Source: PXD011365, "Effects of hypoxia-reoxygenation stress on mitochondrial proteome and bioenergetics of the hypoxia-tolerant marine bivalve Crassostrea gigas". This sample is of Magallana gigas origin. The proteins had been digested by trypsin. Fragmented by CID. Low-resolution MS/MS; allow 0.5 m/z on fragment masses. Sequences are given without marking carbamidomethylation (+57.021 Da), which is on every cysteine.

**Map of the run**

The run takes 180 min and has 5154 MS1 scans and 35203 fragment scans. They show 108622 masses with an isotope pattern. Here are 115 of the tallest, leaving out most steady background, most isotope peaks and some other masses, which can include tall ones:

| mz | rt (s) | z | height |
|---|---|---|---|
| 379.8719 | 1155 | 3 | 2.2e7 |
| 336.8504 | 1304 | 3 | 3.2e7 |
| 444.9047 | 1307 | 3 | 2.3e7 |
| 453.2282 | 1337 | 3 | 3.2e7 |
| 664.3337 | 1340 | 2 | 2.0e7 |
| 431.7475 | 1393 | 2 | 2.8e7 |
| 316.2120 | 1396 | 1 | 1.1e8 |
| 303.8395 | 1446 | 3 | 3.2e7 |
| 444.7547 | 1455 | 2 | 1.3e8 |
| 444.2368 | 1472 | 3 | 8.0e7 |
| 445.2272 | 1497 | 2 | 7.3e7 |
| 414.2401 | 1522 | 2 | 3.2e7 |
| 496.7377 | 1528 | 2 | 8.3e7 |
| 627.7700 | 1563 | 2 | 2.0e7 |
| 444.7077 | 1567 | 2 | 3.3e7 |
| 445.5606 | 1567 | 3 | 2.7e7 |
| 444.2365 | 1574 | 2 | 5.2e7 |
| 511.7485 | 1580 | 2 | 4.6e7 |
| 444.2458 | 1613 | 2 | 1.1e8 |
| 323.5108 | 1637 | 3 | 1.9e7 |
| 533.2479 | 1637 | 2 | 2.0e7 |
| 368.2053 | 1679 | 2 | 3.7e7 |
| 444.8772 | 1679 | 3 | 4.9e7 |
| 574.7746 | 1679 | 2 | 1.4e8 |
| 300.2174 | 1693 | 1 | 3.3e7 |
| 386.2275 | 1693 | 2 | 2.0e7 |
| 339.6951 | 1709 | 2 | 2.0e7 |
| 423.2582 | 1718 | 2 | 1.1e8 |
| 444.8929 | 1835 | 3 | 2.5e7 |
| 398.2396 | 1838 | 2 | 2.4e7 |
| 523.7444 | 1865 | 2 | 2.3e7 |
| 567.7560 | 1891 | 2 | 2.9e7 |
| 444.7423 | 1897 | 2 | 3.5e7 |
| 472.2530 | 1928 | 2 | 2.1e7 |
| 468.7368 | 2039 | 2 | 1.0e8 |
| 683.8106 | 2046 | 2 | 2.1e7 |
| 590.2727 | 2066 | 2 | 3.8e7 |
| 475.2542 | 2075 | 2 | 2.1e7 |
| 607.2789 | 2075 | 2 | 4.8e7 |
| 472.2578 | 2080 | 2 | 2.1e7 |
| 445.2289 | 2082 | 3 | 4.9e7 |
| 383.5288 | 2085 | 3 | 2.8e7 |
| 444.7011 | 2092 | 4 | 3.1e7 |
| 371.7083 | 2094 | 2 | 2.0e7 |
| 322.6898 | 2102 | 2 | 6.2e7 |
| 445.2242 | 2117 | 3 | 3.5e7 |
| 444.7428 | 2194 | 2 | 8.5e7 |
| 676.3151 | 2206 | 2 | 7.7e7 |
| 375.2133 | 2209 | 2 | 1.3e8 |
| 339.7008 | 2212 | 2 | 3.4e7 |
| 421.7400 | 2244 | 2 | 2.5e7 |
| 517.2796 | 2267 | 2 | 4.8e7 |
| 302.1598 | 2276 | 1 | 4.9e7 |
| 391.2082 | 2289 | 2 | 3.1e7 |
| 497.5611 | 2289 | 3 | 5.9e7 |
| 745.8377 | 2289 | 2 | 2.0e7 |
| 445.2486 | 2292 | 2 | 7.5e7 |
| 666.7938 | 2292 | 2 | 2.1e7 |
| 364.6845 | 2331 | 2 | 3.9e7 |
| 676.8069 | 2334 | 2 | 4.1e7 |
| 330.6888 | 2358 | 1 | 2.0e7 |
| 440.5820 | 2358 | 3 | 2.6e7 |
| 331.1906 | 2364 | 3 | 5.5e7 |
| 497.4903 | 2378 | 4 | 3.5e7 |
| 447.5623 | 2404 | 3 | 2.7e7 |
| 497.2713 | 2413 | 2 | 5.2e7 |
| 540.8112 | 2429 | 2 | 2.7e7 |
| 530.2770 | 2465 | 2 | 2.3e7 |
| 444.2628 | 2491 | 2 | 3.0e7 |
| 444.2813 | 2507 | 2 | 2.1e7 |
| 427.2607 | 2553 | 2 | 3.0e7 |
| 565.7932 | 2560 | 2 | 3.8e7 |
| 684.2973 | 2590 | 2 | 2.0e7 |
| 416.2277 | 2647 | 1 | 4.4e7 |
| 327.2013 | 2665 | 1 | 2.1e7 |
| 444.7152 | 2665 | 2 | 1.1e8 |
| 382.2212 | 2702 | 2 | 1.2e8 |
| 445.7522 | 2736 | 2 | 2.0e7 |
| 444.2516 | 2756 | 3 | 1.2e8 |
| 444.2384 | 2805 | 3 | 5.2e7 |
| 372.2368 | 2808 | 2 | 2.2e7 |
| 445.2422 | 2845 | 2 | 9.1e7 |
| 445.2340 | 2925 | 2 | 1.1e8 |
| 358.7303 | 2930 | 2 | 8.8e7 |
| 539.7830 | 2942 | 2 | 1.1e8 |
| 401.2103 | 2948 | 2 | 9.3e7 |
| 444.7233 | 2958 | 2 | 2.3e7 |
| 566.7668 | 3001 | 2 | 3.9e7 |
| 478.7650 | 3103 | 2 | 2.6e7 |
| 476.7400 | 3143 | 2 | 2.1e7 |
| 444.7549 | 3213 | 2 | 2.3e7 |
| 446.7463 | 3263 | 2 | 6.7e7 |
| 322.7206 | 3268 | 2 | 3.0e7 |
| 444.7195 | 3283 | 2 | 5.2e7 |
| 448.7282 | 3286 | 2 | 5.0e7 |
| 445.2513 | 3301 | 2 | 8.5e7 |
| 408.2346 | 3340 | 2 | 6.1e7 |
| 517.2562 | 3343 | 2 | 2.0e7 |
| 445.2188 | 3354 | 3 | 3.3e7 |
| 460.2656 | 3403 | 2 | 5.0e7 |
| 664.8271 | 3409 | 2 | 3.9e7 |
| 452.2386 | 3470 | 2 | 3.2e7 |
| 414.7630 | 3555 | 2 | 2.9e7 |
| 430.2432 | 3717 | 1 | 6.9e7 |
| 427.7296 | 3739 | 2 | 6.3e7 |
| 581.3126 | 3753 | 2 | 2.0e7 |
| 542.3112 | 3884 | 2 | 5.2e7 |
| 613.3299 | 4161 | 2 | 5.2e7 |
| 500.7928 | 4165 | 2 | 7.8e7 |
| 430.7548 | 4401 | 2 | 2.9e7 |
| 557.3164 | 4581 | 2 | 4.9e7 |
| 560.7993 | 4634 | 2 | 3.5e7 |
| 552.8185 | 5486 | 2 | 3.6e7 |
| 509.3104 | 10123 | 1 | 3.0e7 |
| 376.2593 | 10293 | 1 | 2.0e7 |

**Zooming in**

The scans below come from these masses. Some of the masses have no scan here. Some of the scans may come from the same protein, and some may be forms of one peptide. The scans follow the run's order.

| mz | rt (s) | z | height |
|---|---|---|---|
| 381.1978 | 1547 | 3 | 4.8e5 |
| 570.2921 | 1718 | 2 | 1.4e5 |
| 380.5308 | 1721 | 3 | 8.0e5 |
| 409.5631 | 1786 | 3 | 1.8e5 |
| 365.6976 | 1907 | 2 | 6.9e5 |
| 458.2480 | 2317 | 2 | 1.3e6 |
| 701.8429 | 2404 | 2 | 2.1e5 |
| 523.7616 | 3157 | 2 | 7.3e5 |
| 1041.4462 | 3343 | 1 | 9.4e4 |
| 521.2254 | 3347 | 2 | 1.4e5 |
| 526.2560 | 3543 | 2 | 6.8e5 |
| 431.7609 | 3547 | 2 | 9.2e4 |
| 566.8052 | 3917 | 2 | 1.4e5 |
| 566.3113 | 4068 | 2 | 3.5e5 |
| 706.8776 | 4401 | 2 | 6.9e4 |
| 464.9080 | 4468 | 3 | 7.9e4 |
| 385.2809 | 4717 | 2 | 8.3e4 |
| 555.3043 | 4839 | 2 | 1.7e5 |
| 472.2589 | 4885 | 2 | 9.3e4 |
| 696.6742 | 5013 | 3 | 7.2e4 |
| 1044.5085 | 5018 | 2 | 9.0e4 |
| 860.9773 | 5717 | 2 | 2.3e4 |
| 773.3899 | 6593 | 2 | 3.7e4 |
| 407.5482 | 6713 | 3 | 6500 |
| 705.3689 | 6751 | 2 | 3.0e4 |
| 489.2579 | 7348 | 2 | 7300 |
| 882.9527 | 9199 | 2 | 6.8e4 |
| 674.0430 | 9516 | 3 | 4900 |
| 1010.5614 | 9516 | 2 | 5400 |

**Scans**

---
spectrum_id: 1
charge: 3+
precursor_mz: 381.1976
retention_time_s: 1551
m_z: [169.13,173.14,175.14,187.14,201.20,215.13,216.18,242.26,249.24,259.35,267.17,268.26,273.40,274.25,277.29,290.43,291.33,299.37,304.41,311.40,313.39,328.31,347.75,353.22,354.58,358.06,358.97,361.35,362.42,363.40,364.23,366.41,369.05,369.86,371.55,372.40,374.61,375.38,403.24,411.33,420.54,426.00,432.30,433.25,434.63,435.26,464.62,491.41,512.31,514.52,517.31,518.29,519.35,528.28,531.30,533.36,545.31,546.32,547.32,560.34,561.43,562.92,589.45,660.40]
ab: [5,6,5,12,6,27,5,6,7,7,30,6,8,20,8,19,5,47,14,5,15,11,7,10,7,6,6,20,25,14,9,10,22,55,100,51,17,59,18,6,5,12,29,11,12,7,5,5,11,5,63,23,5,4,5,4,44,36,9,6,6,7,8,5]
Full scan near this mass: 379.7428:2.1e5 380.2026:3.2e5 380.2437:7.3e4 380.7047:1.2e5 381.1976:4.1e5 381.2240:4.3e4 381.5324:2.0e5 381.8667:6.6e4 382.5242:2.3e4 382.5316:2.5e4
First choice: CLHTINEVR
Confidence: 99%
Other possibilities: none in contention
Labelled peaks: 175.14 [y1] | 259.35 [y4(2+)] | 274.25 [y2 or b2] | 290.43 [y7(3+)] | 304.41 [b5-18(2+)] | 313.39 [b5(2+)] | 361.35 [b6-18(2+)] | 366.41 [y6(2+)] | 375.38 [precursor-18(3+)] | 403.24 [y3] | 411.33 [b3] | 434.63 [y7(2+) or b7(2+)] | 491.41 [y8(2+)] | 512.31 [b4] | 517.31 [y4] | 518.29 [y4 isotope]

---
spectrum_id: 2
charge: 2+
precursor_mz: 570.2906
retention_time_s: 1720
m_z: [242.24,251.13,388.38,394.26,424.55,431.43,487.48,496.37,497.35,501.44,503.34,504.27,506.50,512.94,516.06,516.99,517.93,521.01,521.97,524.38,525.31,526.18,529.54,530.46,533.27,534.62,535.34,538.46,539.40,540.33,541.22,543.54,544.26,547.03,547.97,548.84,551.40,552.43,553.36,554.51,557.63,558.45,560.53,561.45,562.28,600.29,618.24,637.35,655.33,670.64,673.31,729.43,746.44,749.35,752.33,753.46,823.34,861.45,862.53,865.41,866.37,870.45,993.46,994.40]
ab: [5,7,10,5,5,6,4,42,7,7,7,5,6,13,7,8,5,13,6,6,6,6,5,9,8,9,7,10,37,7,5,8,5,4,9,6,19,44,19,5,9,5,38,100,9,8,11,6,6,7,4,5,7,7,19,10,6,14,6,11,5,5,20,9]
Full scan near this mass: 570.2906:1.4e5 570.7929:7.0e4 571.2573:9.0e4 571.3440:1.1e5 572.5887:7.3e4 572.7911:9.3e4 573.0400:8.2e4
First choice: FMDKDDLKK
Confidence: 99%
Other possibilities: none in contention
Labelled peaks: 251.13 [a2] | 388.38 [y3] | 394.26 [b3] | 503.34 [y4] | 561.45 [precursor-18(2+)] | 600.29 [y5-18] | 618.24 [y5] | 637.35 [b5] | 729.43 [y6-17] | 746.44 [y6] | 752.33 [b6] | 753.46 [b6 isotope] | 861.45 [y7] | 862.53 [y7 isotope] | 865.41 [b7] | 866.37 [b7 isotope] | 993.46 [b8] | 994.40 [b8 isotope]

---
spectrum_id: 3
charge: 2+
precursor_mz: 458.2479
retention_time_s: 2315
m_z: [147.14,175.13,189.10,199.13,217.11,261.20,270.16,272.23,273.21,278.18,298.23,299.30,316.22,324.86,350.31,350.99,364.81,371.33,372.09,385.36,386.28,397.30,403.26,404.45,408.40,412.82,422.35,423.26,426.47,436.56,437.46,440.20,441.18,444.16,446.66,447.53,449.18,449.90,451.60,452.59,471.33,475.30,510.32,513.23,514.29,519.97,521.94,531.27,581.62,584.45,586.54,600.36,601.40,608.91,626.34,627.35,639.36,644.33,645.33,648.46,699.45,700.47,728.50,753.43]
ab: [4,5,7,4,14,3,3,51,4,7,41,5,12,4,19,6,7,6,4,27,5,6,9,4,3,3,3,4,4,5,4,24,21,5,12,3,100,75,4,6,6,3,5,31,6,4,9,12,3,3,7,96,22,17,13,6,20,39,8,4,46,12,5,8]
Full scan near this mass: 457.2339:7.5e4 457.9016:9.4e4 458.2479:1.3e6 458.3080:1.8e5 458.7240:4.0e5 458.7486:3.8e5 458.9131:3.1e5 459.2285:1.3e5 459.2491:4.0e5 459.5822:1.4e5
First choice: DTVSQIPR
Confidence: 99%
Other possibilities: none in contention
Labelled peaks: 175.13 [y1] | 189.10 [a2] | 199.13 [b2-18] | 217.11 [b2] | 272.23 [y2] | 298.23 [b3-18] | 316.22 [b3] | 350.31 [y6(2+)] | 385.36 [y3] | 386.28 [y3 isotope] | 403.26 [b4] | 449.18 [precursor-18(2+)] | 513.23 [y4 or b5-18] | 531.27 [b5] | 600.36 [y5] | 601.40 [y5 isotope] | 626.34 [b6-18] | 644.33 [b6] | 645.33 [b6 isotope] | 699.45 [y6] | 700.47 [y6 isotope]

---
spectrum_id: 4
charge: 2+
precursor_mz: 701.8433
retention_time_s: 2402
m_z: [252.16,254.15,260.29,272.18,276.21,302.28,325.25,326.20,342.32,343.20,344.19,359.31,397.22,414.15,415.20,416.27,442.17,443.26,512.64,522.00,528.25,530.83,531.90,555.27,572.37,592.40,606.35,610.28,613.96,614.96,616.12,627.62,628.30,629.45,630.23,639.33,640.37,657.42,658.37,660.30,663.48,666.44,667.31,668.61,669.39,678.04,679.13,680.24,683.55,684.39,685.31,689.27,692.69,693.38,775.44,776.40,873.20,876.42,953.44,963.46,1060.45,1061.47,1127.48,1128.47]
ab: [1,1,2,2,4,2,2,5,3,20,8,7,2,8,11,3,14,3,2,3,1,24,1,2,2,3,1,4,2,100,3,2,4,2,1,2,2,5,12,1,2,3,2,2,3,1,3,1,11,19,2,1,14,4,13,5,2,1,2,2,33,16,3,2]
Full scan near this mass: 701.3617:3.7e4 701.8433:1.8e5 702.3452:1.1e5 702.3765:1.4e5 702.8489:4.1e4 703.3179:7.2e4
First choice: SSPAPSTPSSLDTR
Confidence: 99%
Other possibilities: none in contention
Labelled peaks: 276.21 [y2] | 325.25 [b4-18] | 326.20 [b4-17] | 343.20 [b4] | 530.83 [y10(2+)] | 610.28 [b7-18] | 614.96 [y12(2+)] | 628.30 [b7] | 629.45 [b7 isotope] | 658.37 [y13(2+)] | 692.69 [precursor-18(2+)] | 775.44 [y7] | 776.40 [y7 isotope] | 1060.45 [y10] | 1061.47 [y10 isotope] | 1127.48 [b12] | 1128.47 [b12 isotope]

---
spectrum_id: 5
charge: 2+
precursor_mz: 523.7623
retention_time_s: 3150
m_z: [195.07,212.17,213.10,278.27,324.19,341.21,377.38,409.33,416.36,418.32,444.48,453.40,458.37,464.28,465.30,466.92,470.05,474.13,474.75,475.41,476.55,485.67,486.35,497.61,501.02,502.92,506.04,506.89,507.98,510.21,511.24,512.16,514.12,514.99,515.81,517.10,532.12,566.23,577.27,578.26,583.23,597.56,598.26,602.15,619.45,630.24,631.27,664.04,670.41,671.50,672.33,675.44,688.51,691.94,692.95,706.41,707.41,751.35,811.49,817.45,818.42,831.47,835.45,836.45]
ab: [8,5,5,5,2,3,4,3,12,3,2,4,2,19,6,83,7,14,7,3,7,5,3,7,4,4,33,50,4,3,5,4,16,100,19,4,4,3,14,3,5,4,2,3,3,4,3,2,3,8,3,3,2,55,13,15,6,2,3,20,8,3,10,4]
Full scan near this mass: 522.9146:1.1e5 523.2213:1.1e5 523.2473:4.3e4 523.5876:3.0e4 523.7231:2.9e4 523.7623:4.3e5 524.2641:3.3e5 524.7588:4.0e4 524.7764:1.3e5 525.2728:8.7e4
First choice: NPEELSVMK
Confidence: 99%
Other possibilities: none in contention
Labelled peaks: 195.07 [b2-17] | 212.17 [b2] | 278.27 [y2] | 324.19 [b3-17] | 341.21 [b3] | 377.38 [y3] | 464.28 [y4] | 465.30 [y4 isotope] | 466.92 [y8(2+)] | 514.99 [precursor-18(2+)] | 566.23 [b5-17] | 577.27 [y5] | 578.26 [y5 isotope] | 583.23 [b5] | 670.41 [b6] | 706.41 [y6] | 707.41 [y6 isotope] | 751.35 [b7-18] | 817.45 [y7-18] | 835.45 [y7] | 836.45 [y7 isotope]

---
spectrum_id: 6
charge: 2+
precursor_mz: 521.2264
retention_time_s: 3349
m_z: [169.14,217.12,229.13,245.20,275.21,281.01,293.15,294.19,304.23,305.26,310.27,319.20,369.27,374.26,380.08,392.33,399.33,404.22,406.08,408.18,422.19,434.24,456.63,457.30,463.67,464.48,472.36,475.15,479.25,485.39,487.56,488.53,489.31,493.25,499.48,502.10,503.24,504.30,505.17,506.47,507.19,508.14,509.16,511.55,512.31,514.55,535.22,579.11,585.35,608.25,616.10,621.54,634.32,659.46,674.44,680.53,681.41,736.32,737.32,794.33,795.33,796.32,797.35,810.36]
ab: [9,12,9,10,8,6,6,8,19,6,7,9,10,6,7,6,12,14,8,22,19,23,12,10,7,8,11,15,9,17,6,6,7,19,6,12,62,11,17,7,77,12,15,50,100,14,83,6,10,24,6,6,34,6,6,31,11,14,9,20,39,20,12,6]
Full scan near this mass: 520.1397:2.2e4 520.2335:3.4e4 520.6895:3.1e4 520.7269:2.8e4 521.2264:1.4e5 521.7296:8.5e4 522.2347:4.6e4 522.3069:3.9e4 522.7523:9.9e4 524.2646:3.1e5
First choice: (ac)-SDYVTDSGR
Confidence: 99%
Other possibilities: none in contention
Labelled peaks: 217.12 [a2] | 245.20 [b2] | 319.20 [y3] | 380.08 [a3] | 399.33 [y7(2+)] | 408.18 [b3] | 434.24 [y4] | 479.25 [a4] | 489.31 [b4-18] | 507.19 [b4] | 508.14 [b4 isotope] | 512.31 [precursor-18(2+)] | 535.22 [y5] | 608.25 [b5] | 634.32 [y6] | 797.35 [y7] | 810.36 [b7]

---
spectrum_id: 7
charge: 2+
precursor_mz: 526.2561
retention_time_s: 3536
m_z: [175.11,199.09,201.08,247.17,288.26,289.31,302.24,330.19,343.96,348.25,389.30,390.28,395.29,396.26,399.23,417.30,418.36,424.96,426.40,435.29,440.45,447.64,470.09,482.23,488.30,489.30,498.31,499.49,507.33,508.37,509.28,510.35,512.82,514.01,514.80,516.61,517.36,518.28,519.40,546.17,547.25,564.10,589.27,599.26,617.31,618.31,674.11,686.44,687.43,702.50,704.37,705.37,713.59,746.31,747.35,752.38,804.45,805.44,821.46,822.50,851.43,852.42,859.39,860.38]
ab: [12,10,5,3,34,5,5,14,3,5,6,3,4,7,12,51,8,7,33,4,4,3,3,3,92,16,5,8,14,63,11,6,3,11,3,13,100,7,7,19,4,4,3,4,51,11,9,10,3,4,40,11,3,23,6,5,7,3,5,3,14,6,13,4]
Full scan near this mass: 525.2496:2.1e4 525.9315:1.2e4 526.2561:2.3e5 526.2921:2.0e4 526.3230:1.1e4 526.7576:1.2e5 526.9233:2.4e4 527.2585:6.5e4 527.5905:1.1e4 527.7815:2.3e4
First choice: EAFSEAELR
Confidence: 99%
Other possibilities: none in contention
Labelled peaks: 175.11 [y1] | 201.08 [b2] | 288.26 [y2] | 330.19 [b3-18] | 348.25 [b3] | 399.23 [y3-18] | 417.30 [y3] | 418.36 [y3 isotope] | 426.40 [y7(2+)] | 435.29 [b4] | 488.30 [y4] | 489.30 [y4 isotope] | 517.36 [precursor-18(2+)] | 546.17 [b5-18] | 547.25 [b5-18 isotope] | 599.26 [y5-18] | 617.31 [y5] | 618.31 [y5 isotope] | 686.44 [y6-18] | 704.37 [y6] | 705.37 [y6 isotope] | 746.31 [b7-18] | 747.35 [b7-18 isotope] | 851.43 [y7] | 852.42 [y7 isotope] | 859.39 [b8-18] | 860.38 [b8-18 isotope]

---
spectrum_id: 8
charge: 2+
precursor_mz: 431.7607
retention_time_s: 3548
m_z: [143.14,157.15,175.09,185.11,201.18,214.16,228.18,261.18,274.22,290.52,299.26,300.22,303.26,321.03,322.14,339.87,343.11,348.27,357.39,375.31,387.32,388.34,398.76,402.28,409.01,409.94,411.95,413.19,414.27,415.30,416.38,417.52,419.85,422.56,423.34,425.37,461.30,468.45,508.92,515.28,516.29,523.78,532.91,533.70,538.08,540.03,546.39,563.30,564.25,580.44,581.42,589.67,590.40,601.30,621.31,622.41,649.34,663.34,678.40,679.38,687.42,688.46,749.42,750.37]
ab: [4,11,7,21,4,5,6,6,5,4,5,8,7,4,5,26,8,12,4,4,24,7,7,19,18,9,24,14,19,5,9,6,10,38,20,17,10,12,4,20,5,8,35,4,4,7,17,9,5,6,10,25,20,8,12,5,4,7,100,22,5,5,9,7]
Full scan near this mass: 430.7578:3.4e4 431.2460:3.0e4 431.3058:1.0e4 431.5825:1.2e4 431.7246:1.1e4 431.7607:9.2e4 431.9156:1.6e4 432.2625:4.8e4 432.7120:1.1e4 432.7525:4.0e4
First choice: LAYLQVR
Confidence: 99%
Other possibilities: none in contention
Labelled peaks: 157.15 [a2 or y1-18] | 175.09 [y1] | 185.11 [b2] | 274.22 [y2] | 339.87 [y5(2+)] | 348.27 [b3] | 375.31 [y6(2+)] | 402.28 [y3] | 422.56 [precursor-18(2+)] | 461.30 [b4] | 515.28 [y4] | 516.29 [y4 isotope] | 678.40 [y5] | 679.38 [y5 isotope] | 688.46 [b6] | 749.42 [y6]

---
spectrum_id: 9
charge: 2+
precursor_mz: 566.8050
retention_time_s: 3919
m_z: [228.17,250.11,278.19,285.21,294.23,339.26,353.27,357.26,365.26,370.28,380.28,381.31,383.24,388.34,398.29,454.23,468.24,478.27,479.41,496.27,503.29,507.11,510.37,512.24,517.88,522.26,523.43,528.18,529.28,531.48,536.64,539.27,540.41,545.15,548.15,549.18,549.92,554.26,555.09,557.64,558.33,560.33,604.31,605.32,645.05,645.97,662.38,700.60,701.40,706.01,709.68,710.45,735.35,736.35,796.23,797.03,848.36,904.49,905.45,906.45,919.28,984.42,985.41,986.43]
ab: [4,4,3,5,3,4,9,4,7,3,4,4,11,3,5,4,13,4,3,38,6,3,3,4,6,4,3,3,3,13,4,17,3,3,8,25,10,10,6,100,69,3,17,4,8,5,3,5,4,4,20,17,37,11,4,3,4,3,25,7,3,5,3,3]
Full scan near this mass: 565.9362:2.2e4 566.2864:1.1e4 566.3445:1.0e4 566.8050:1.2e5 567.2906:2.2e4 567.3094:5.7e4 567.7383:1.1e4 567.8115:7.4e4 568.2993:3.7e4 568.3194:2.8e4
First choice: INGLMTDIQK
Confidence: 99%
Other possibilities: none in contention
Labelled peaks: 228.17 [b2] | 285.21 [b3] | 380.28 [b4-18] | 388.34 [y3] | 398.29 [b4] | 503.29 [y4] | 512.24 [b5-17] | 529.28 [b5] | 557.64 [precursor-18(2+)] | 604.31 [y5] | 605.32 [y5 isotope] | 735.35 [y6] | 736.35 [y6 isotope] | 848.36 [y7] | 905.45 [y8] | 906.45 [y8 isotope] | 986.43 [b9]

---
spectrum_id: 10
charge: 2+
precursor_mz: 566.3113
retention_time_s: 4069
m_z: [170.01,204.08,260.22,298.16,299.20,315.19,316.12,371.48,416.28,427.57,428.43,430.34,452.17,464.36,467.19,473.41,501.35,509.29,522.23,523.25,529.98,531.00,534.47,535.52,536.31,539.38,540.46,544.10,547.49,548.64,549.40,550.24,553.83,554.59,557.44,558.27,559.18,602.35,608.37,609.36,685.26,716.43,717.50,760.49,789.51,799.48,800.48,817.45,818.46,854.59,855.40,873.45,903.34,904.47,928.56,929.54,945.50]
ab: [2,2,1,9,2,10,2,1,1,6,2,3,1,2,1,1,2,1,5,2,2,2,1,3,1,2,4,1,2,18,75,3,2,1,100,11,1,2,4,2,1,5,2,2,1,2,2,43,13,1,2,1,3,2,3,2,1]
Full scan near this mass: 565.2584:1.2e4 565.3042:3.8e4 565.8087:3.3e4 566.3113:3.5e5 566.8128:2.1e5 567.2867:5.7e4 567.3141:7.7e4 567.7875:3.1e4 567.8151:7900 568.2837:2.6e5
First choice: WQTNTAGLLK
Confidence: 99%
Other possibilities: none in contention
Labelled peaks: 298.16 [b2-17] | 315.19 [b2] | 430.34 [y4] | 464.36 [y9-18(2+)] | 557.44 [precursor-18(2+)] | 716.43 [y7] | 717.50 [y7 isotope] | 817.45 [y8] | 818.46 [y8 isotope] | 928.56 [y9-17] | 929.54 [y9-17 isotope]

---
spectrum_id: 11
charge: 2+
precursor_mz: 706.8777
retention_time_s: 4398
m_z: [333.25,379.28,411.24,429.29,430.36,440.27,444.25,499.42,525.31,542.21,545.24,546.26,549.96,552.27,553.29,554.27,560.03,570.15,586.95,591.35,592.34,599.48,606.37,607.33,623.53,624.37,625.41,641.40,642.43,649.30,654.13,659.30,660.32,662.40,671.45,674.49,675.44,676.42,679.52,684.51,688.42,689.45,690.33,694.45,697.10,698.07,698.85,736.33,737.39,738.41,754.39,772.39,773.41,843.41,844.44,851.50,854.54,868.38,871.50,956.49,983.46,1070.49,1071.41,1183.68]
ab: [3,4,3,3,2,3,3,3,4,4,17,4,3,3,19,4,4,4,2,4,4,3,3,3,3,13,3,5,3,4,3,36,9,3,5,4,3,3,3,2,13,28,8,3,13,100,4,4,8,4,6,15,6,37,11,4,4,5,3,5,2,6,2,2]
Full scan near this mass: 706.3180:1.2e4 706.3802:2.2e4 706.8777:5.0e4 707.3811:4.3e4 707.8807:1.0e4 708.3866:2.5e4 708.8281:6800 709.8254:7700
First choice: QTLNIAINPDGTR
Confidence: 99%
Other possibilities: none in contention
Labelled peaks: 333.25 [y3] | 429.29 [a4] | 440.27 [b4-17] | 542.21 [a5] | 545.24 [y5] | 546.26 [y5 isotope] | 552.27 [b5-18] | 553.29 [b5-17] | 554.27 [b5-17 isotope] | 624.37 [b6-17] | 625.41 [b6-17 isotope] | 659.30 [y6] | 660.32 [y6 isotope] | 698.07 [precursor-18(2+)] | 736.33 [b7-18] | 737.39 [b7-17] | 738.41 [b7-17 isotope] | 772.39 [y7] | 773.41 [y7 isotope] | 843.41 [y8] | 844.44 [y8 isotope] | 851.50 [b8-17] | 868.38 [b8] | 956.49 [y9] | 1070.49 [y10] | 1071.41 [y10 isotope] | 1183.68 [y11]

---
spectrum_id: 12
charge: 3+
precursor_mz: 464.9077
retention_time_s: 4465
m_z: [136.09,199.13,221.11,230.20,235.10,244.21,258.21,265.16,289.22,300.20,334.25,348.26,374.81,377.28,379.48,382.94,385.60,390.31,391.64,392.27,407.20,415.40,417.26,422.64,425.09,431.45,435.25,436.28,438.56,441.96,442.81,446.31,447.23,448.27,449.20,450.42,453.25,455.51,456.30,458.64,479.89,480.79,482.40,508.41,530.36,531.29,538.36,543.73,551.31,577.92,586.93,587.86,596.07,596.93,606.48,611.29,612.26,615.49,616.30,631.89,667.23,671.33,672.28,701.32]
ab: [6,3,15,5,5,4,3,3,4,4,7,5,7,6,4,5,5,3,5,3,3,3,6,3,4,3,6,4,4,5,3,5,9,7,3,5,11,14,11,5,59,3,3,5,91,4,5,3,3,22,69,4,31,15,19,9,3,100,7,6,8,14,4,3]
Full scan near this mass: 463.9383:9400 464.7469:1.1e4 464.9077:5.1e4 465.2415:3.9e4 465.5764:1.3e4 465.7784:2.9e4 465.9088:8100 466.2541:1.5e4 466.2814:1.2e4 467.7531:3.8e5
First choice: YGLTPLHYAAMR
Confidence: 99%
Other possibilities: none in contention
Labelled peaks: 221.11 [b2] | 334.25 [b3] | 377.28 [y3] | 417.26 [b4-18] | 435.25 [b4] | 479.89 [y8(2+)] | 530.36 [y9(2+)] | 577.92 [y10-18(2+)] | 586.93 [y10(2+)] | 606.48 [y11-18(2+)] | 611.29 [y5] | 612.26 [y5 isotope] | 615.49 [y11(2+)]

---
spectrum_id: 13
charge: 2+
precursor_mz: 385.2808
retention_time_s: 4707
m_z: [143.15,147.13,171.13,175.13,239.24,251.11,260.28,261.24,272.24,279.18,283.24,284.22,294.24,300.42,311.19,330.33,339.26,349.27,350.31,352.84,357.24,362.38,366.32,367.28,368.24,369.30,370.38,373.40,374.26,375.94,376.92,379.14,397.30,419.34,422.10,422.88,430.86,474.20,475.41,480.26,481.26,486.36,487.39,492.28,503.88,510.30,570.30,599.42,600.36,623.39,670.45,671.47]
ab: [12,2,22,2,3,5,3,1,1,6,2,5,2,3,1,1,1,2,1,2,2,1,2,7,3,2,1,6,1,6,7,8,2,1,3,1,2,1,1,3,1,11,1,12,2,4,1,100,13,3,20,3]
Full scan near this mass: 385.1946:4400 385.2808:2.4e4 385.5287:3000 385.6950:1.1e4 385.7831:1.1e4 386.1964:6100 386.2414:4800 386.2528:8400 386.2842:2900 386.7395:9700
First choice: VALILIK
Confidence: 90%
Other possibilities: none in contention
Labelled peaks: 143.15 [a2] | 171.13 [b2] | 260.28 [y2] | 284.22 [b3] | 300.42 [y5(2+)] | 373.40 [y3] | 374.26 [y3 isotope] | 486.36 [y4] | 487.39 [y4 isotope] | 492.28 [b5-18] | 510.30 [b5] | 599.42 [y5] | 600.36 [y5 isotope] | 623.39 [b6] | 670.45 [y6] | 671.47 [y6 isotope]

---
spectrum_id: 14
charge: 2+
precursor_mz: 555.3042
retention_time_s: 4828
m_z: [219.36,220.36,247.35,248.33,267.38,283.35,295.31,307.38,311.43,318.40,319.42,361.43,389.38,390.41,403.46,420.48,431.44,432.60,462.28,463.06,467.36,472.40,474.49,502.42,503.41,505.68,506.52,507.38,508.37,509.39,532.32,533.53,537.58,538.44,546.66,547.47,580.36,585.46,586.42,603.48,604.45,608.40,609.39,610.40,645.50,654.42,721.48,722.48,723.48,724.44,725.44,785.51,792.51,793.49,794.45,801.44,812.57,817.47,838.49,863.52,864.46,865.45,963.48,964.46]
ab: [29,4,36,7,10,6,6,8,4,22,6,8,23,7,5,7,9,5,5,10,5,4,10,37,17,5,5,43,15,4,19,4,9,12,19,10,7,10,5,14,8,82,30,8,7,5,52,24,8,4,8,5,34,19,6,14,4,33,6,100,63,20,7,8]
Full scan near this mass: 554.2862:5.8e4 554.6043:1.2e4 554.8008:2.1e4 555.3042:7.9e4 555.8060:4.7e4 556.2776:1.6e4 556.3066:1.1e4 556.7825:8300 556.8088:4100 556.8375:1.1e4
First choice: VFAAITSLCK
Confidence: 99%
Other possibilities: none in contention
Labelled peaks: 219.36 [a2] | 247.35 [b2] | 307.38 [y2] | 318.40 [b3] | 361.43 [y6(2+) or a4] | 389.38 [b4] | 390.41 [b4 isotope] | 420.48 [y3] | 502.42 [b5] | 507.38 [y4] | 508.37 [y4 isotope] | 546.66 [precursor-18(2+)] | 585.46 [b6-18] | 603.48 [b6] | 608.40 [y5] | 609.39 [y5 isotope] | 721.48 [y6] | 722.48 [y6 isotope] | 785.51 [b8-18] | 792.51 [y7] | 793.49 [y7 isotope] | 863.52 [y8] | 864.46 [y8 isotope] | 963.48 [b9]

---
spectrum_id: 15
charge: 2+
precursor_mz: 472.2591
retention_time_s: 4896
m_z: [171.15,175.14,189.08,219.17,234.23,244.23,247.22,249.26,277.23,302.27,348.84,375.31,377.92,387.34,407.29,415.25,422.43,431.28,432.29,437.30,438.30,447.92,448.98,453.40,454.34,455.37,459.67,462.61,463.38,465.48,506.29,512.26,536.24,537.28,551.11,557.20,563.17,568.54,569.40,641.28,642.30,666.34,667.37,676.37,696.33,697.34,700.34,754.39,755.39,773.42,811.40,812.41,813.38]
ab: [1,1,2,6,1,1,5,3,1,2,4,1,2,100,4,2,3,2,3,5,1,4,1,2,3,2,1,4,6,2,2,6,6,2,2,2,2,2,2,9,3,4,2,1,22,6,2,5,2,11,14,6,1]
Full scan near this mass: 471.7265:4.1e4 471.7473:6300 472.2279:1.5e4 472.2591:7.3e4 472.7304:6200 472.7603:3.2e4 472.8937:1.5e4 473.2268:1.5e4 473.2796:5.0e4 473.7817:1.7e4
First choice: GLPIMGMPK
Confidence: 99%
Other possibilities: none in contention
Labelled peaks: 387.34 [y7(2+)] | 432.29 [y4] | 463.38 [precursor-18(2+)] | 512.26 [b5] | 700.34 [b7] | 773.42 [y7]

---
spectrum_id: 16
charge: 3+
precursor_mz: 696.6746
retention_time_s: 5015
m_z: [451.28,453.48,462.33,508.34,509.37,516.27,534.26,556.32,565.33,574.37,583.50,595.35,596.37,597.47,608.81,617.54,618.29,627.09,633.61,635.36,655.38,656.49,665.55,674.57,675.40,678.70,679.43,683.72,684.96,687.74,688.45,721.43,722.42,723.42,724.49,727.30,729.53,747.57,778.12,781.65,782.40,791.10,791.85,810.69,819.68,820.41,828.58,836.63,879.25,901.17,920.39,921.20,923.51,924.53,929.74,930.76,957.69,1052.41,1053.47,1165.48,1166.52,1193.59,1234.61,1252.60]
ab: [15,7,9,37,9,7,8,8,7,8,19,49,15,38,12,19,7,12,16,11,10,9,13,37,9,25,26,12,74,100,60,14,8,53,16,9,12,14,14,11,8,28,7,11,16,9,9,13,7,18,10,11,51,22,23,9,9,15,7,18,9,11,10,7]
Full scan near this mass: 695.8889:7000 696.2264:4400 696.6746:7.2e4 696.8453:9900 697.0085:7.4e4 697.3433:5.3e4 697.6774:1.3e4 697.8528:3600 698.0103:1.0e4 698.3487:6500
First choice: TETTTTSTGDGISLQSGYLR
Confidence: 99%
Other possibilities: none in contention
Labelled peaks: 451.28 [y3] | 462.33 [y8(2+)] | 508.34 [y4] | 509.37 [y4 isotope] | 516.27 [b5-18] | 534.26 [b5] | 574.37 [b12-18(2+)] | 583.50 [b12(2+)] | 595.35 [y5] | 596.37 [y5 isotope] | 627.09 [b13(2+)] | 633.61 [y12(2+)] | 635.36 [b6] | 674.57 [b14-18(2+)] | 723.42 [y6] | 724.49 [y6 isotope] | 727.30 [y14(2+)] | 747.57 [b15(2+)] | 778.12 [y15(2+)] | 791.10 [b16(2+)] | 819.68 [b17(2+) or y16-18(2+)] | 828.58 [y16(2+)] | 836.63 [y7] | 879.25 [y17(2+)] | 901.17 [b18(2+)] | 923.51 [y8] | 924.53 [y8 isotope] | 929.74 [y18(2+)] | 957.69 [b19(2+)] | 1052.41 [b11] | 1053.47 [b11 isotope] | 1165.48 [b12] | 1166.52 [b12 isotope] | 1234.61 [b13-18] | 1252.60 [b13]

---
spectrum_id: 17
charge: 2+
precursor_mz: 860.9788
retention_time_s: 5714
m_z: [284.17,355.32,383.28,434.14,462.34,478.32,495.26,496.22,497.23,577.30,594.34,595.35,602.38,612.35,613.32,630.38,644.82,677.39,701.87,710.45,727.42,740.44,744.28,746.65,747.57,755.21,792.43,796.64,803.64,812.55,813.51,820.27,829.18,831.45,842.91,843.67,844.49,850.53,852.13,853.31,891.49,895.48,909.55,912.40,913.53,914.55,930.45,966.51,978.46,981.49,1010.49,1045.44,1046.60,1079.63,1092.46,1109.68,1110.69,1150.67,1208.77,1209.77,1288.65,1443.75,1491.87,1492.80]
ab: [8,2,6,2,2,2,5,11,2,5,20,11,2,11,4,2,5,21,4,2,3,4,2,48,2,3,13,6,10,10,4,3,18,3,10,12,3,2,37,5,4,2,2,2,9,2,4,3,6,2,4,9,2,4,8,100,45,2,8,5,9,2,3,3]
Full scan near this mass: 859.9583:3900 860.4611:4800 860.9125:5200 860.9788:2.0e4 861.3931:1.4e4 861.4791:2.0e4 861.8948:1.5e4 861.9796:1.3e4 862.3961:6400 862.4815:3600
First choice: QTPADVPVTPIQVDIK
Confidence: 90%
Other possibilities: none in contention
Labelled peaks: 495.26 [b5-18] | 496.22 [b5-17] | 497.23 [b5-17 isotope] | 594.34 [b6-18] | 602.38 [y5] | 612.35 [b6] | 613.32 [b6 isotope] | 746.65 [y14(2+)] | 812.55 [y7] | 813.51 [y7 isotope] | 852.13 [precursor-18(2+)] | 891.49 [b9-18] | 895.48 [y8-18] | 909.55 [b9] | 913.53 [y8] | 914.55 [y8 isotope] | 1109.68 [y10] | 1110.69 [y10 isotope] | 1208.77 [y11] | 1209.77 [y11 isotope] | 1443.75 [b14-18] | 1491.87 [y14] | 1492.80 [y14 isotope]

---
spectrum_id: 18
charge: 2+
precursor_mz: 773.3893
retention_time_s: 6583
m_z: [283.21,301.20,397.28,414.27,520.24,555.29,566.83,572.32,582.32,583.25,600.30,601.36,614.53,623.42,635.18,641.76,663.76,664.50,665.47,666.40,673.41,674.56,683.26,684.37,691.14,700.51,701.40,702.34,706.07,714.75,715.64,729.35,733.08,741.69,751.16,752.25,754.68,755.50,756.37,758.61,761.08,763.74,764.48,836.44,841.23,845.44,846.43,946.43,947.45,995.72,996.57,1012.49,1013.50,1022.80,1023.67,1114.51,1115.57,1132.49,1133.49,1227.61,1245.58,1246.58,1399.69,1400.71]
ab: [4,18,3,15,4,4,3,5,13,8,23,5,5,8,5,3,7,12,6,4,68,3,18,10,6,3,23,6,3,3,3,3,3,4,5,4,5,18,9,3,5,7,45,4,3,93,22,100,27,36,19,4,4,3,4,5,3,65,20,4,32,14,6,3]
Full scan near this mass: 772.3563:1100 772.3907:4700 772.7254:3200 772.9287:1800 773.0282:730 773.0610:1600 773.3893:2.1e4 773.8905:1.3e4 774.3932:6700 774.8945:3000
First choice: NSVLWTPLDCAAAK
Confidence: 99%
Other possibilities: none in contention
Labelled peaks: 283.21 [b3-18] | 301.20 [b3] | 397.28 [b4-17] | 414.27 [b4] | 520.24 [y5] | 566.83 [y10(2+)] | 572.32 [a5] | 582.32 [b5-18] | 600.30 [b5] | 601.36 [b5 isotope] | 623.42 [y11(2+)] | 635.18 [y6] | 683.26 [b6-18] | 701.40 [b6] | 702.34 [b6 isotope] | 764.48 [precursor-18(2+)] | 845.44 [y8] | 846.43 [y8 isotope] | 946.43 [y9] | 947.45 [y9 isotope] | 1114.51 [y10-18] | 1132.49 [y10] | 1133.49 [y10 isotope] | 1227.61 [y11-18] | 1245.58 [y11] | 1246.58 [y11 isotope] | 1399.69 [b13] | 1400.71 [b13 isotope]

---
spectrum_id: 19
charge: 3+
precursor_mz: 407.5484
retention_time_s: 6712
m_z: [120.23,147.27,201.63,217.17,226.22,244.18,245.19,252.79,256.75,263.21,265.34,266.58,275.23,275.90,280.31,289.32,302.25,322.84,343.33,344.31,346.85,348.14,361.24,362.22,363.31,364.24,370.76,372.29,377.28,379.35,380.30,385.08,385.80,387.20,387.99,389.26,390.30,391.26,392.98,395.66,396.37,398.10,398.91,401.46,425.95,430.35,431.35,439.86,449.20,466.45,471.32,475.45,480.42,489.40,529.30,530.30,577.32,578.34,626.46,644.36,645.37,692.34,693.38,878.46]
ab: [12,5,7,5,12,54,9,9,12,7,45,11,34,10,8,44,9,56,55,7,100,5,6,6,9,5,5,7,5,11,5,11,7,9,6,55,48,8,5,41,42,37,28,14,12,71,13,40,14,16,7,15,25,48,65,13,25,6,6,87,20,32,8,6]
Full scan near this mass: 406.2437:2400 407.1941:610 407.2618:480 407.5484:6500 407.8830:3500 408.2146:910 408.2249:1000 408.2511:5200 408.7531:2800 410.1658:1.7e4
First choice: DKSVFDWVPK
Confidence: 99%
Other possibilities: none in contention
Labelled peaks: 120.23 [imm. F] | 147.27 [y1] | 226.22 [y2-18 or b2-18] | 244.18 [y2 or b2] | 265.34 [y4(2+)] | 280.31 [b5-18(2+)] | 289.32 [b5(2+)] | 322.84 [y5(2+)] | 343.33 [y3] | 346.85 [b6(2+)] | 387.20 [y6-18(2+)] | 396.37 [y6(2+)] | 430.35 [b4] | 431.35 [b4 isotope] | 439.86 [b7(2+)] | 480.42 [b8-18(2+) or y8-18(2+)] | 489.40 [y8(2+) or b8(2+)] | 529.30 [y4] | 530.30 [y4 isotope] | 577.32 [b5] | 578.34 [b5 isotope] | 644.36 [y5] | 645.37 [y5 isotope] | 692.34 [b6] | 693.38 [b6 isotope] | 878.46 [b7]

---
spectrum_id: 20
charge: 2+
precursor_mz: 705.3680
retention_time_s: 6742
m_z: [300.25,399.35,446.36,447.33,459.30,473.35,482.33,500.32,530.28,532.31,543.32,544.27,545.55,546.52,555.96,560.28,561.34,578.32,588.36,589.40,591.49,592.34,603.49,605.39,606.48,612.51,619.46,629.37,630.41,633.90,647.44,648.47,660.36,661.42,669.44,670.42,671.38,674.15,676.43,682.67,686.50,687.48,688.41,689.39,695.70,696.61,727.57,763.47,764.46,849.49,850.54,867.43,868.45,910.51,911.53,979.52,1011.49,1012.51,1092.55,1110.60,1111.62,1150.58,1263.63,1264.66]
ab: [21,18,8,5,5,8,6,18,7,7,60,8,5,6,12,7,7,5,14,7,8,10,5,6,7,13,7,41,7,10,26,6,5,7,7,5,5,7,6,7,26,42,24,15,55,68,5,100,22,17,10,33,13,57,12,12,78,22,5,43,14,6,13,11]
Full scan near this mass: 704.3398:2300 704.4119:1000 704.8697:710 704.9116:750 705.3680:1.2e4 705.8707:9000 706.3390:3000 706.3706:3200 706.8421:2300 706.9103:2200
First choice: DAIVTFGYPDAIK
Confidence: 99%
Other possibilities: none in contention
Labelled peaks: 300.25 [b3] | 399.35 [b4] | 446.36 [y4] | 482.33 [b5-18] | 500.32 [b5] | 543.32 [y5] | 544.27 [y5 isotope] | 555.96 [y10(2+)] | 612.51 [y11(2+)] | 619.46 [a6] | 629.37 [b6-18] | 630.41 [b6-18 isotope] | 647.44 [b6] | 648.47 [b6 isotope] | 676.43 [a7] | 696.61 [precursor-18(2+)] | 763.47 [y7] | 764.46 [y7 isotope] | 849.49 [b8-18] | 850.54 [b8-18 isotope] | 867.43 [b8] | 868.45 [b8 isotope] | 910.51 [y8] | 911.53 [y8 isotope] | 1011.49 [y9] | 1012.51 [y9 isotope] | 1092.55 [y10-18] | 1110.60 [y10] | 1111.62 [y10 isotope] | 1150.58 [b11] | 1263.63 [b12] | 1264.66 [b12 isotope]

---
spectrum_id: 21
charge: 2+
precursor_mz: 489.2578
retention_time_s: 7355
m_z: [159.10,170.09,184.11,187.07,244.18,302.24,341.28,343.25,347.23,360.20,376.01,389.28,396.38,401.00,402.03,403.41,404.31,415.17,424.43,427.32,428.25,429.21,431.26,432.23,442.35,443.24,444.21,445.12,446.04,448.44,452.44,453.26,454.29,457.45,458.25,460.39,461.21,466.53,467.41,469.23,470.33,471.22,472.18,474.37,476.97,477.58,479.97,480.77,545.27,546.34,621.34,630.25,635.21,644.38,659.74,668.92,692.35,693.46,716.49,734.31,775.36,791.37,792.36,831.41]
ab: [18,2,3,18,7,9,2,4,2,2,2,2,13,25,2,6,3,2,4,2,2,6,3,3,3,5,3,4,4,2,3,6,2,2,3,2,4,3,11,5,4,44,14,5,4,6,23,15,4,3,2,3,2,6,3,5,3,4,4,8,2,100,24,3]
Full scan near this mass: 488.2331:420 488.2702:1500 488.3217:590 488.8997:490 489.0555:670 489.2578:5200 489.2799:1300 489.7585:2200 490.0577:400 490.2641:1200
Compared with scan 19, the neutral mass is about 243.12 Da lighter. The peaks in common include scan 19's y3, y5 and y6(2+). Moved by the same mass: that scan's b4 to 187.07 (b2 here), b7 to 635.21 (b5 here).
First choice: SVFDWVPK
Confidence: 98%
Other possibilities: none in contention
Labelled peaks: 187.07 [b2] | 244.18 [y2] | 343.25 [y3] | 396.38 [y6(2+)] | 431.26 [b4-18] | 635.21 [b5] | 644.38 [y5] | 734.31 [b6] | 791.37 [y6] | 792.36 [y6 isotope] | 831.41 [b7]

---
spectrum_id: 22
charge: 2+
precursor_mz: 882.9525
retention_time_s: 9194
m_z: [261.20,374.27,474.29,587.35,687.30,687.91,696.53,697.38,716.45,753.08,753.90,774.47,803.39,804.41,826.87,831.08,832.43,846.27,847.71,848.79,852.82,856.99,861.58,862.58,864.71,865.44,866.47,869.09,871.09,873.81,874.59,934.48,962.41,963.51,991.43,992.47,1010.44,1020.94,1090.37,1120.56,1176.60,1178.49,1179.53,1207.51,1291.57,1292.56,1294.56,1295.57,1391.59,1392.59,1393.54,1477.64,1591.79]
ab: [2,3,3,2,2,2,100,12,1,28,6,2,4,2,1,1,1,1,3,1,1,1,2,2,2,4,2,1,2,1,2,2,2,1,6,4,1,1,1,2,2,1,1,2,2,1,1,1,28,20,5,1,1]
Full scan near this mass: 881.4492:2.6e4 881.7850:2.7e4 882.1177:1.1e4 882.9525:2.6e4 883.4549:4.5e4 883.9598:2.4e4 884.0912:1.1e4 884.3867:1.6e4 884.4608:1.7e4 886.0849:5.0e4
First choice: LFIPSSEGMSELWLR
Confidence: 99%
Other possibilities: none in contention
Labelled peaks: 261.20 [b2] | 374.27 [b3] | 474.29 [y3] | 587.35 [y4] | 696.53 [y12(2+)] | 753.08 [y13(2+)] | 774.47 [b7] | 803.39 [y6] | 804.41 [y6 isotope] | 962.41 [b9] | 963.51 [b9 isotope] | 991.43 [y8] | 992.47 [y8 isotope] | 1178.49 [b11] | 1291.57 [b12] | 1292.56 [b12 isotope] | 1391.59 [y12] | 1392.59 [y12 isotope]

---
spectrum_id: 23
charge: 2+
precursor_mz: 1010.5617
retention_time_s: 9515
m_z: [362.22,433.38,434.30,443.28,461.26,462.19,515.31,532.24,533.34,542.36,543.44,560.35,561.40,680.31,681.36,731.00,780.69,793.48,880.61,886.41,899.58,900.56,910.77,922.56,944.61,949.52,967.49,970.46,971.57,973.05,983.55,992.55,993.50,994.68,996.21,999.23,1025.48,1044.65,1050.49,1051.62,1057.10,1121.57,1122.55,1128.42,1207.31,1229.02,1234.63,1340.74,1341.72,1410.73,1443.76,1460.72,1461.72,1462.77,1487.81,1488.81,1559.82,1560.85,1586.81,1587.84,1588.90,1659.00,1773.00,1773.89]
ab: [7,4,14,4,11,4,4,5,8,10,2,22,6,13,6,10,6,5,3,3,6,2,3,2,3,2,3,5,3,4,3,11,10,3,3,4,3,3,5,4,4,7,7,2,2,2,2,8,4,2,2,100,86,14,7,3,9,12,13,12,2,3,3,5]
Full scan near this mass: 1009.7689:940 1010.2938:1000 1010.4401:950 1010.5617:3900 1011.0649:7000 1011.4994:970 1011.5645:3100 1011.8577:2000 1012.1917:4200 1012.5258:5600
First choice: TFLVVPELAQELFVWTK
Confidence: 99%
Other possibilities: none in contention
Labelled peaks: 362.22 [b3] | 433.38 [a4] | 434.30 [y3] | 443.28 [b4-18] | 461.26 [b4] | 462.19 [b4 isotope] | 515.31 [y4-18] | 533.34 [y4] | 542.36 [b5-18] | 543.44 [b5-18 isotope] | 560.35 [b5] | 680.31 [y5] | 681.36 [y5 isotope] | 731.00 [y12(2+)] | 793.48 [y6] | 886.41 [y15(2+)] | 899.58 [b8] | 900.56 [b8 isotope] | 922.56 [y7] | 970.46 [b9] | 971.57 [b9 isotope] | 1050.49 [y8] | 1051.62 [y8 isotope] | 1121.57 [y9] | 1234.63 [y10] | 1340.74 [b12] | 1341.72 [b12 isotope] | 1443.76 [y12-17] | 1460.72 [y12] | 1461.72 [y12 isotope] | 1487.81 [b13] | 1488.81 [b13 isotope] | 1559.82 [y13] | 1586.81 [b14] | 1587.84 [b14 isotope] | 1659.00 [y14] | 1773.00 [b15]

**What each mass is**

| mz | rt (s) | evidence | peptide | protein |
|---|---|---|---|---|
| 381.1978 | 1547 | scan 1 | CLHTINEVR | Uncharacterized protein (K1QI52) |
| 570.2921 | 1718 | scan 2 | FMDKDDLKK | Fermitin family-like protein 2 (K1QAR9) |
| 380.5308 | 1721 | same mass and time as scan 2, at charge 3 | FMDKDDLKK | Fermitin family-like protein 2 (K1QAR9) |
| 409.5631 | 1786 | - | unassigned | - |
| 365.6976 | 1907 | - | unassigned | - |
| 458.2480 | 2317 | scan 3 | DTVSQIPR | GPR158/179 extracellular domain-containing protein (A0A8W8KKY4) |
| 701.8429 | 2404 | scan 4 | SSPAPSTPSSLDTR | Uncharacterized protein (A0A8W8MCM9) |
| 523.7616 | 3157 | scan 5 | NPEELSVMK | Fermitin family-like protein 2 (K1QAR9) |
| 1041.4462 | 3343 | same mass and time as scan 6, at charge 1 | (ac)-SDYVTDSGR | Fermitin family-like protein 2 (K1QAR9) |
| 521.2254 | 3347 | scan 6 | (ac)-SDYVTDSGR | Fermitin family-like protein 2 (K1QAR9) |
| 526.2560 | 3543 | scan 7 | EAFSEAELR | Dolichyl-diphosphooligosaccharide--protein glycosyltransferase subunit 1 (A0A8W8LRU3) |
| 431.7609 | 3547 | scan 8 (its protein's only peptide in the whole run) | LAYLQVR | AAA+ ATPase domain-containing protein (A0A8W8KEP7) (rests on one peptide) |
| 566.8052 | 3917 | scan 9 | INGLMTDIQK | GPR158/179 extracellular domain-containing protein (A0A8W8KKY4) |
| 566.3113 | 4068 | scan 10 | WQTNTAGLLK | GPR158/179 extracellular domain-containing protein (A0A8W8KKY4) |
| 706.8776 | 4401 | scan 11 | QTLNIAINPDGTR | Uncharacterized protein (K1QI52) |
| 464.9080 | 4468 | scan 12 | YGLTPLHYAAMR | Ion transport domain-containing protein (A0A8W8JLH0) |
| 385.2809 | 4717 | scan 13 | VALILIK | Ion transport domain-containing protein (A0A8W8JLH0) |
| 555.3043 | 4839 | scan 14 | VFAAITSLCK | Fermitin family-like protein 2 (K1QAR9) |
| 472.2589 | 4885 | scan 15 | GLPIMGMPK | Uncharacterized protein (A0A8W8MCM9) |
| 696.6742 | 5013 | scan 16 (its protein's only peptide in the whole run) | TETTTTSTGDGISLQSGYLR | CKLF-like MARVEL transmembrane domain-containing protein 4 (K1PR60) (rests on one peptide) |
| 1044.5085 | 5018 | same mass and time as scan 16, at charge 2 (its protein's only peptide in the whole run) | TETTTTSTGDGISLQSGYLR | CKLF-like MARVEL transmembrane domain-containing protein 4 (K1PR60) (rests on one peptide) |
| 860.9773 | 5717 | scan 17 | QTPADVPVTPIQVDIK | Fermitin family-like protein 2 (K1QAR9) |
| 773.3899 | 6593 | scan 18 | NSVLWTPLDCAAAK | Ion transport domain-containing protein (A0A8W8JLH0) |
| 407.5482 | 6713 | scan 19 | DKSVFDWVPK | GPR158/179 extracellular domain-containing protein (A0A8W8KKY4) |
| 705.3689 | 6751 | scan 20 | DAIVTFGYPDAIK | Cytosolic purine 5'-nucleotidase (A0A8W8IQC2) |
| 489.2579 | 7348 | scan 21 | SVFDWVPK | GPR158/179 extracellular domain-containing protein (A0A8W8KKY4) |
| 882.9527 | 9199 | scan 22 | LFIPSSEGMSELWLR | Fermitin family-like protein 2 (K1QAR9) |
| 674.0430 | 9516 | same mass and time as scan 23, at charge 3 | TFLVVPELAQELFVWTK | Cytosolic purine 5'-nucleotidase (A0A8W8IQC2) |
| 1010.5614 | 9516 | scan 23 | TFLVVPELAQELFVWTK | Cytosolic purine 5'-nucleotidase (A0A8W8IQC2) |

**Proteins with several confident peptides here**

- Scans 1 and 11: 2 peptides of Uncharacterized protein (CGI_10004099, K1QI52, Magallana gigas). These scans cover residues 133-154 of its 358 residues.
- Scans 2, 5, 6, 14, 17 and 22: 6 peptides of Fermitin family-like protein 2 (CGI_10011808, K1QAR9, Magallana gigas). These scans cover residues 2-10, 116-125, 131-148, 464-478 and 520-535 of its 619 residues.
- Scans 3, 9, 10, 19 and 21: 5 peptides of GPR158/179 extracellular domain-containing protein (A0A8W8KKY4, Magallana gigas). These scans cover residues 23-32, 38-47, 64-71 and 667-676 of its 872 residues.
- Scans 4 and 15: 2 peptides of Uncharacterized protein (A0A8W8MCM9, Magallana gigas). These scans cover residues 234-242 and 532-545 of its 592 residues.
- Scans 12, 13 and 18: 3 peptides of Ion transport domain-containing protein (A0A8W8JLH0, Magallana gigas). These scans cover residues 216-227, 577-583 and 592-605 of its 1219 residues.
- Scans 20 and 23: 2 peptides of Cytosolic purine 5'-nucleotidase (A0A8W8IQC2, Magallana gigas). These scans cover residues 72-84 and 365-381 of its 559 residues.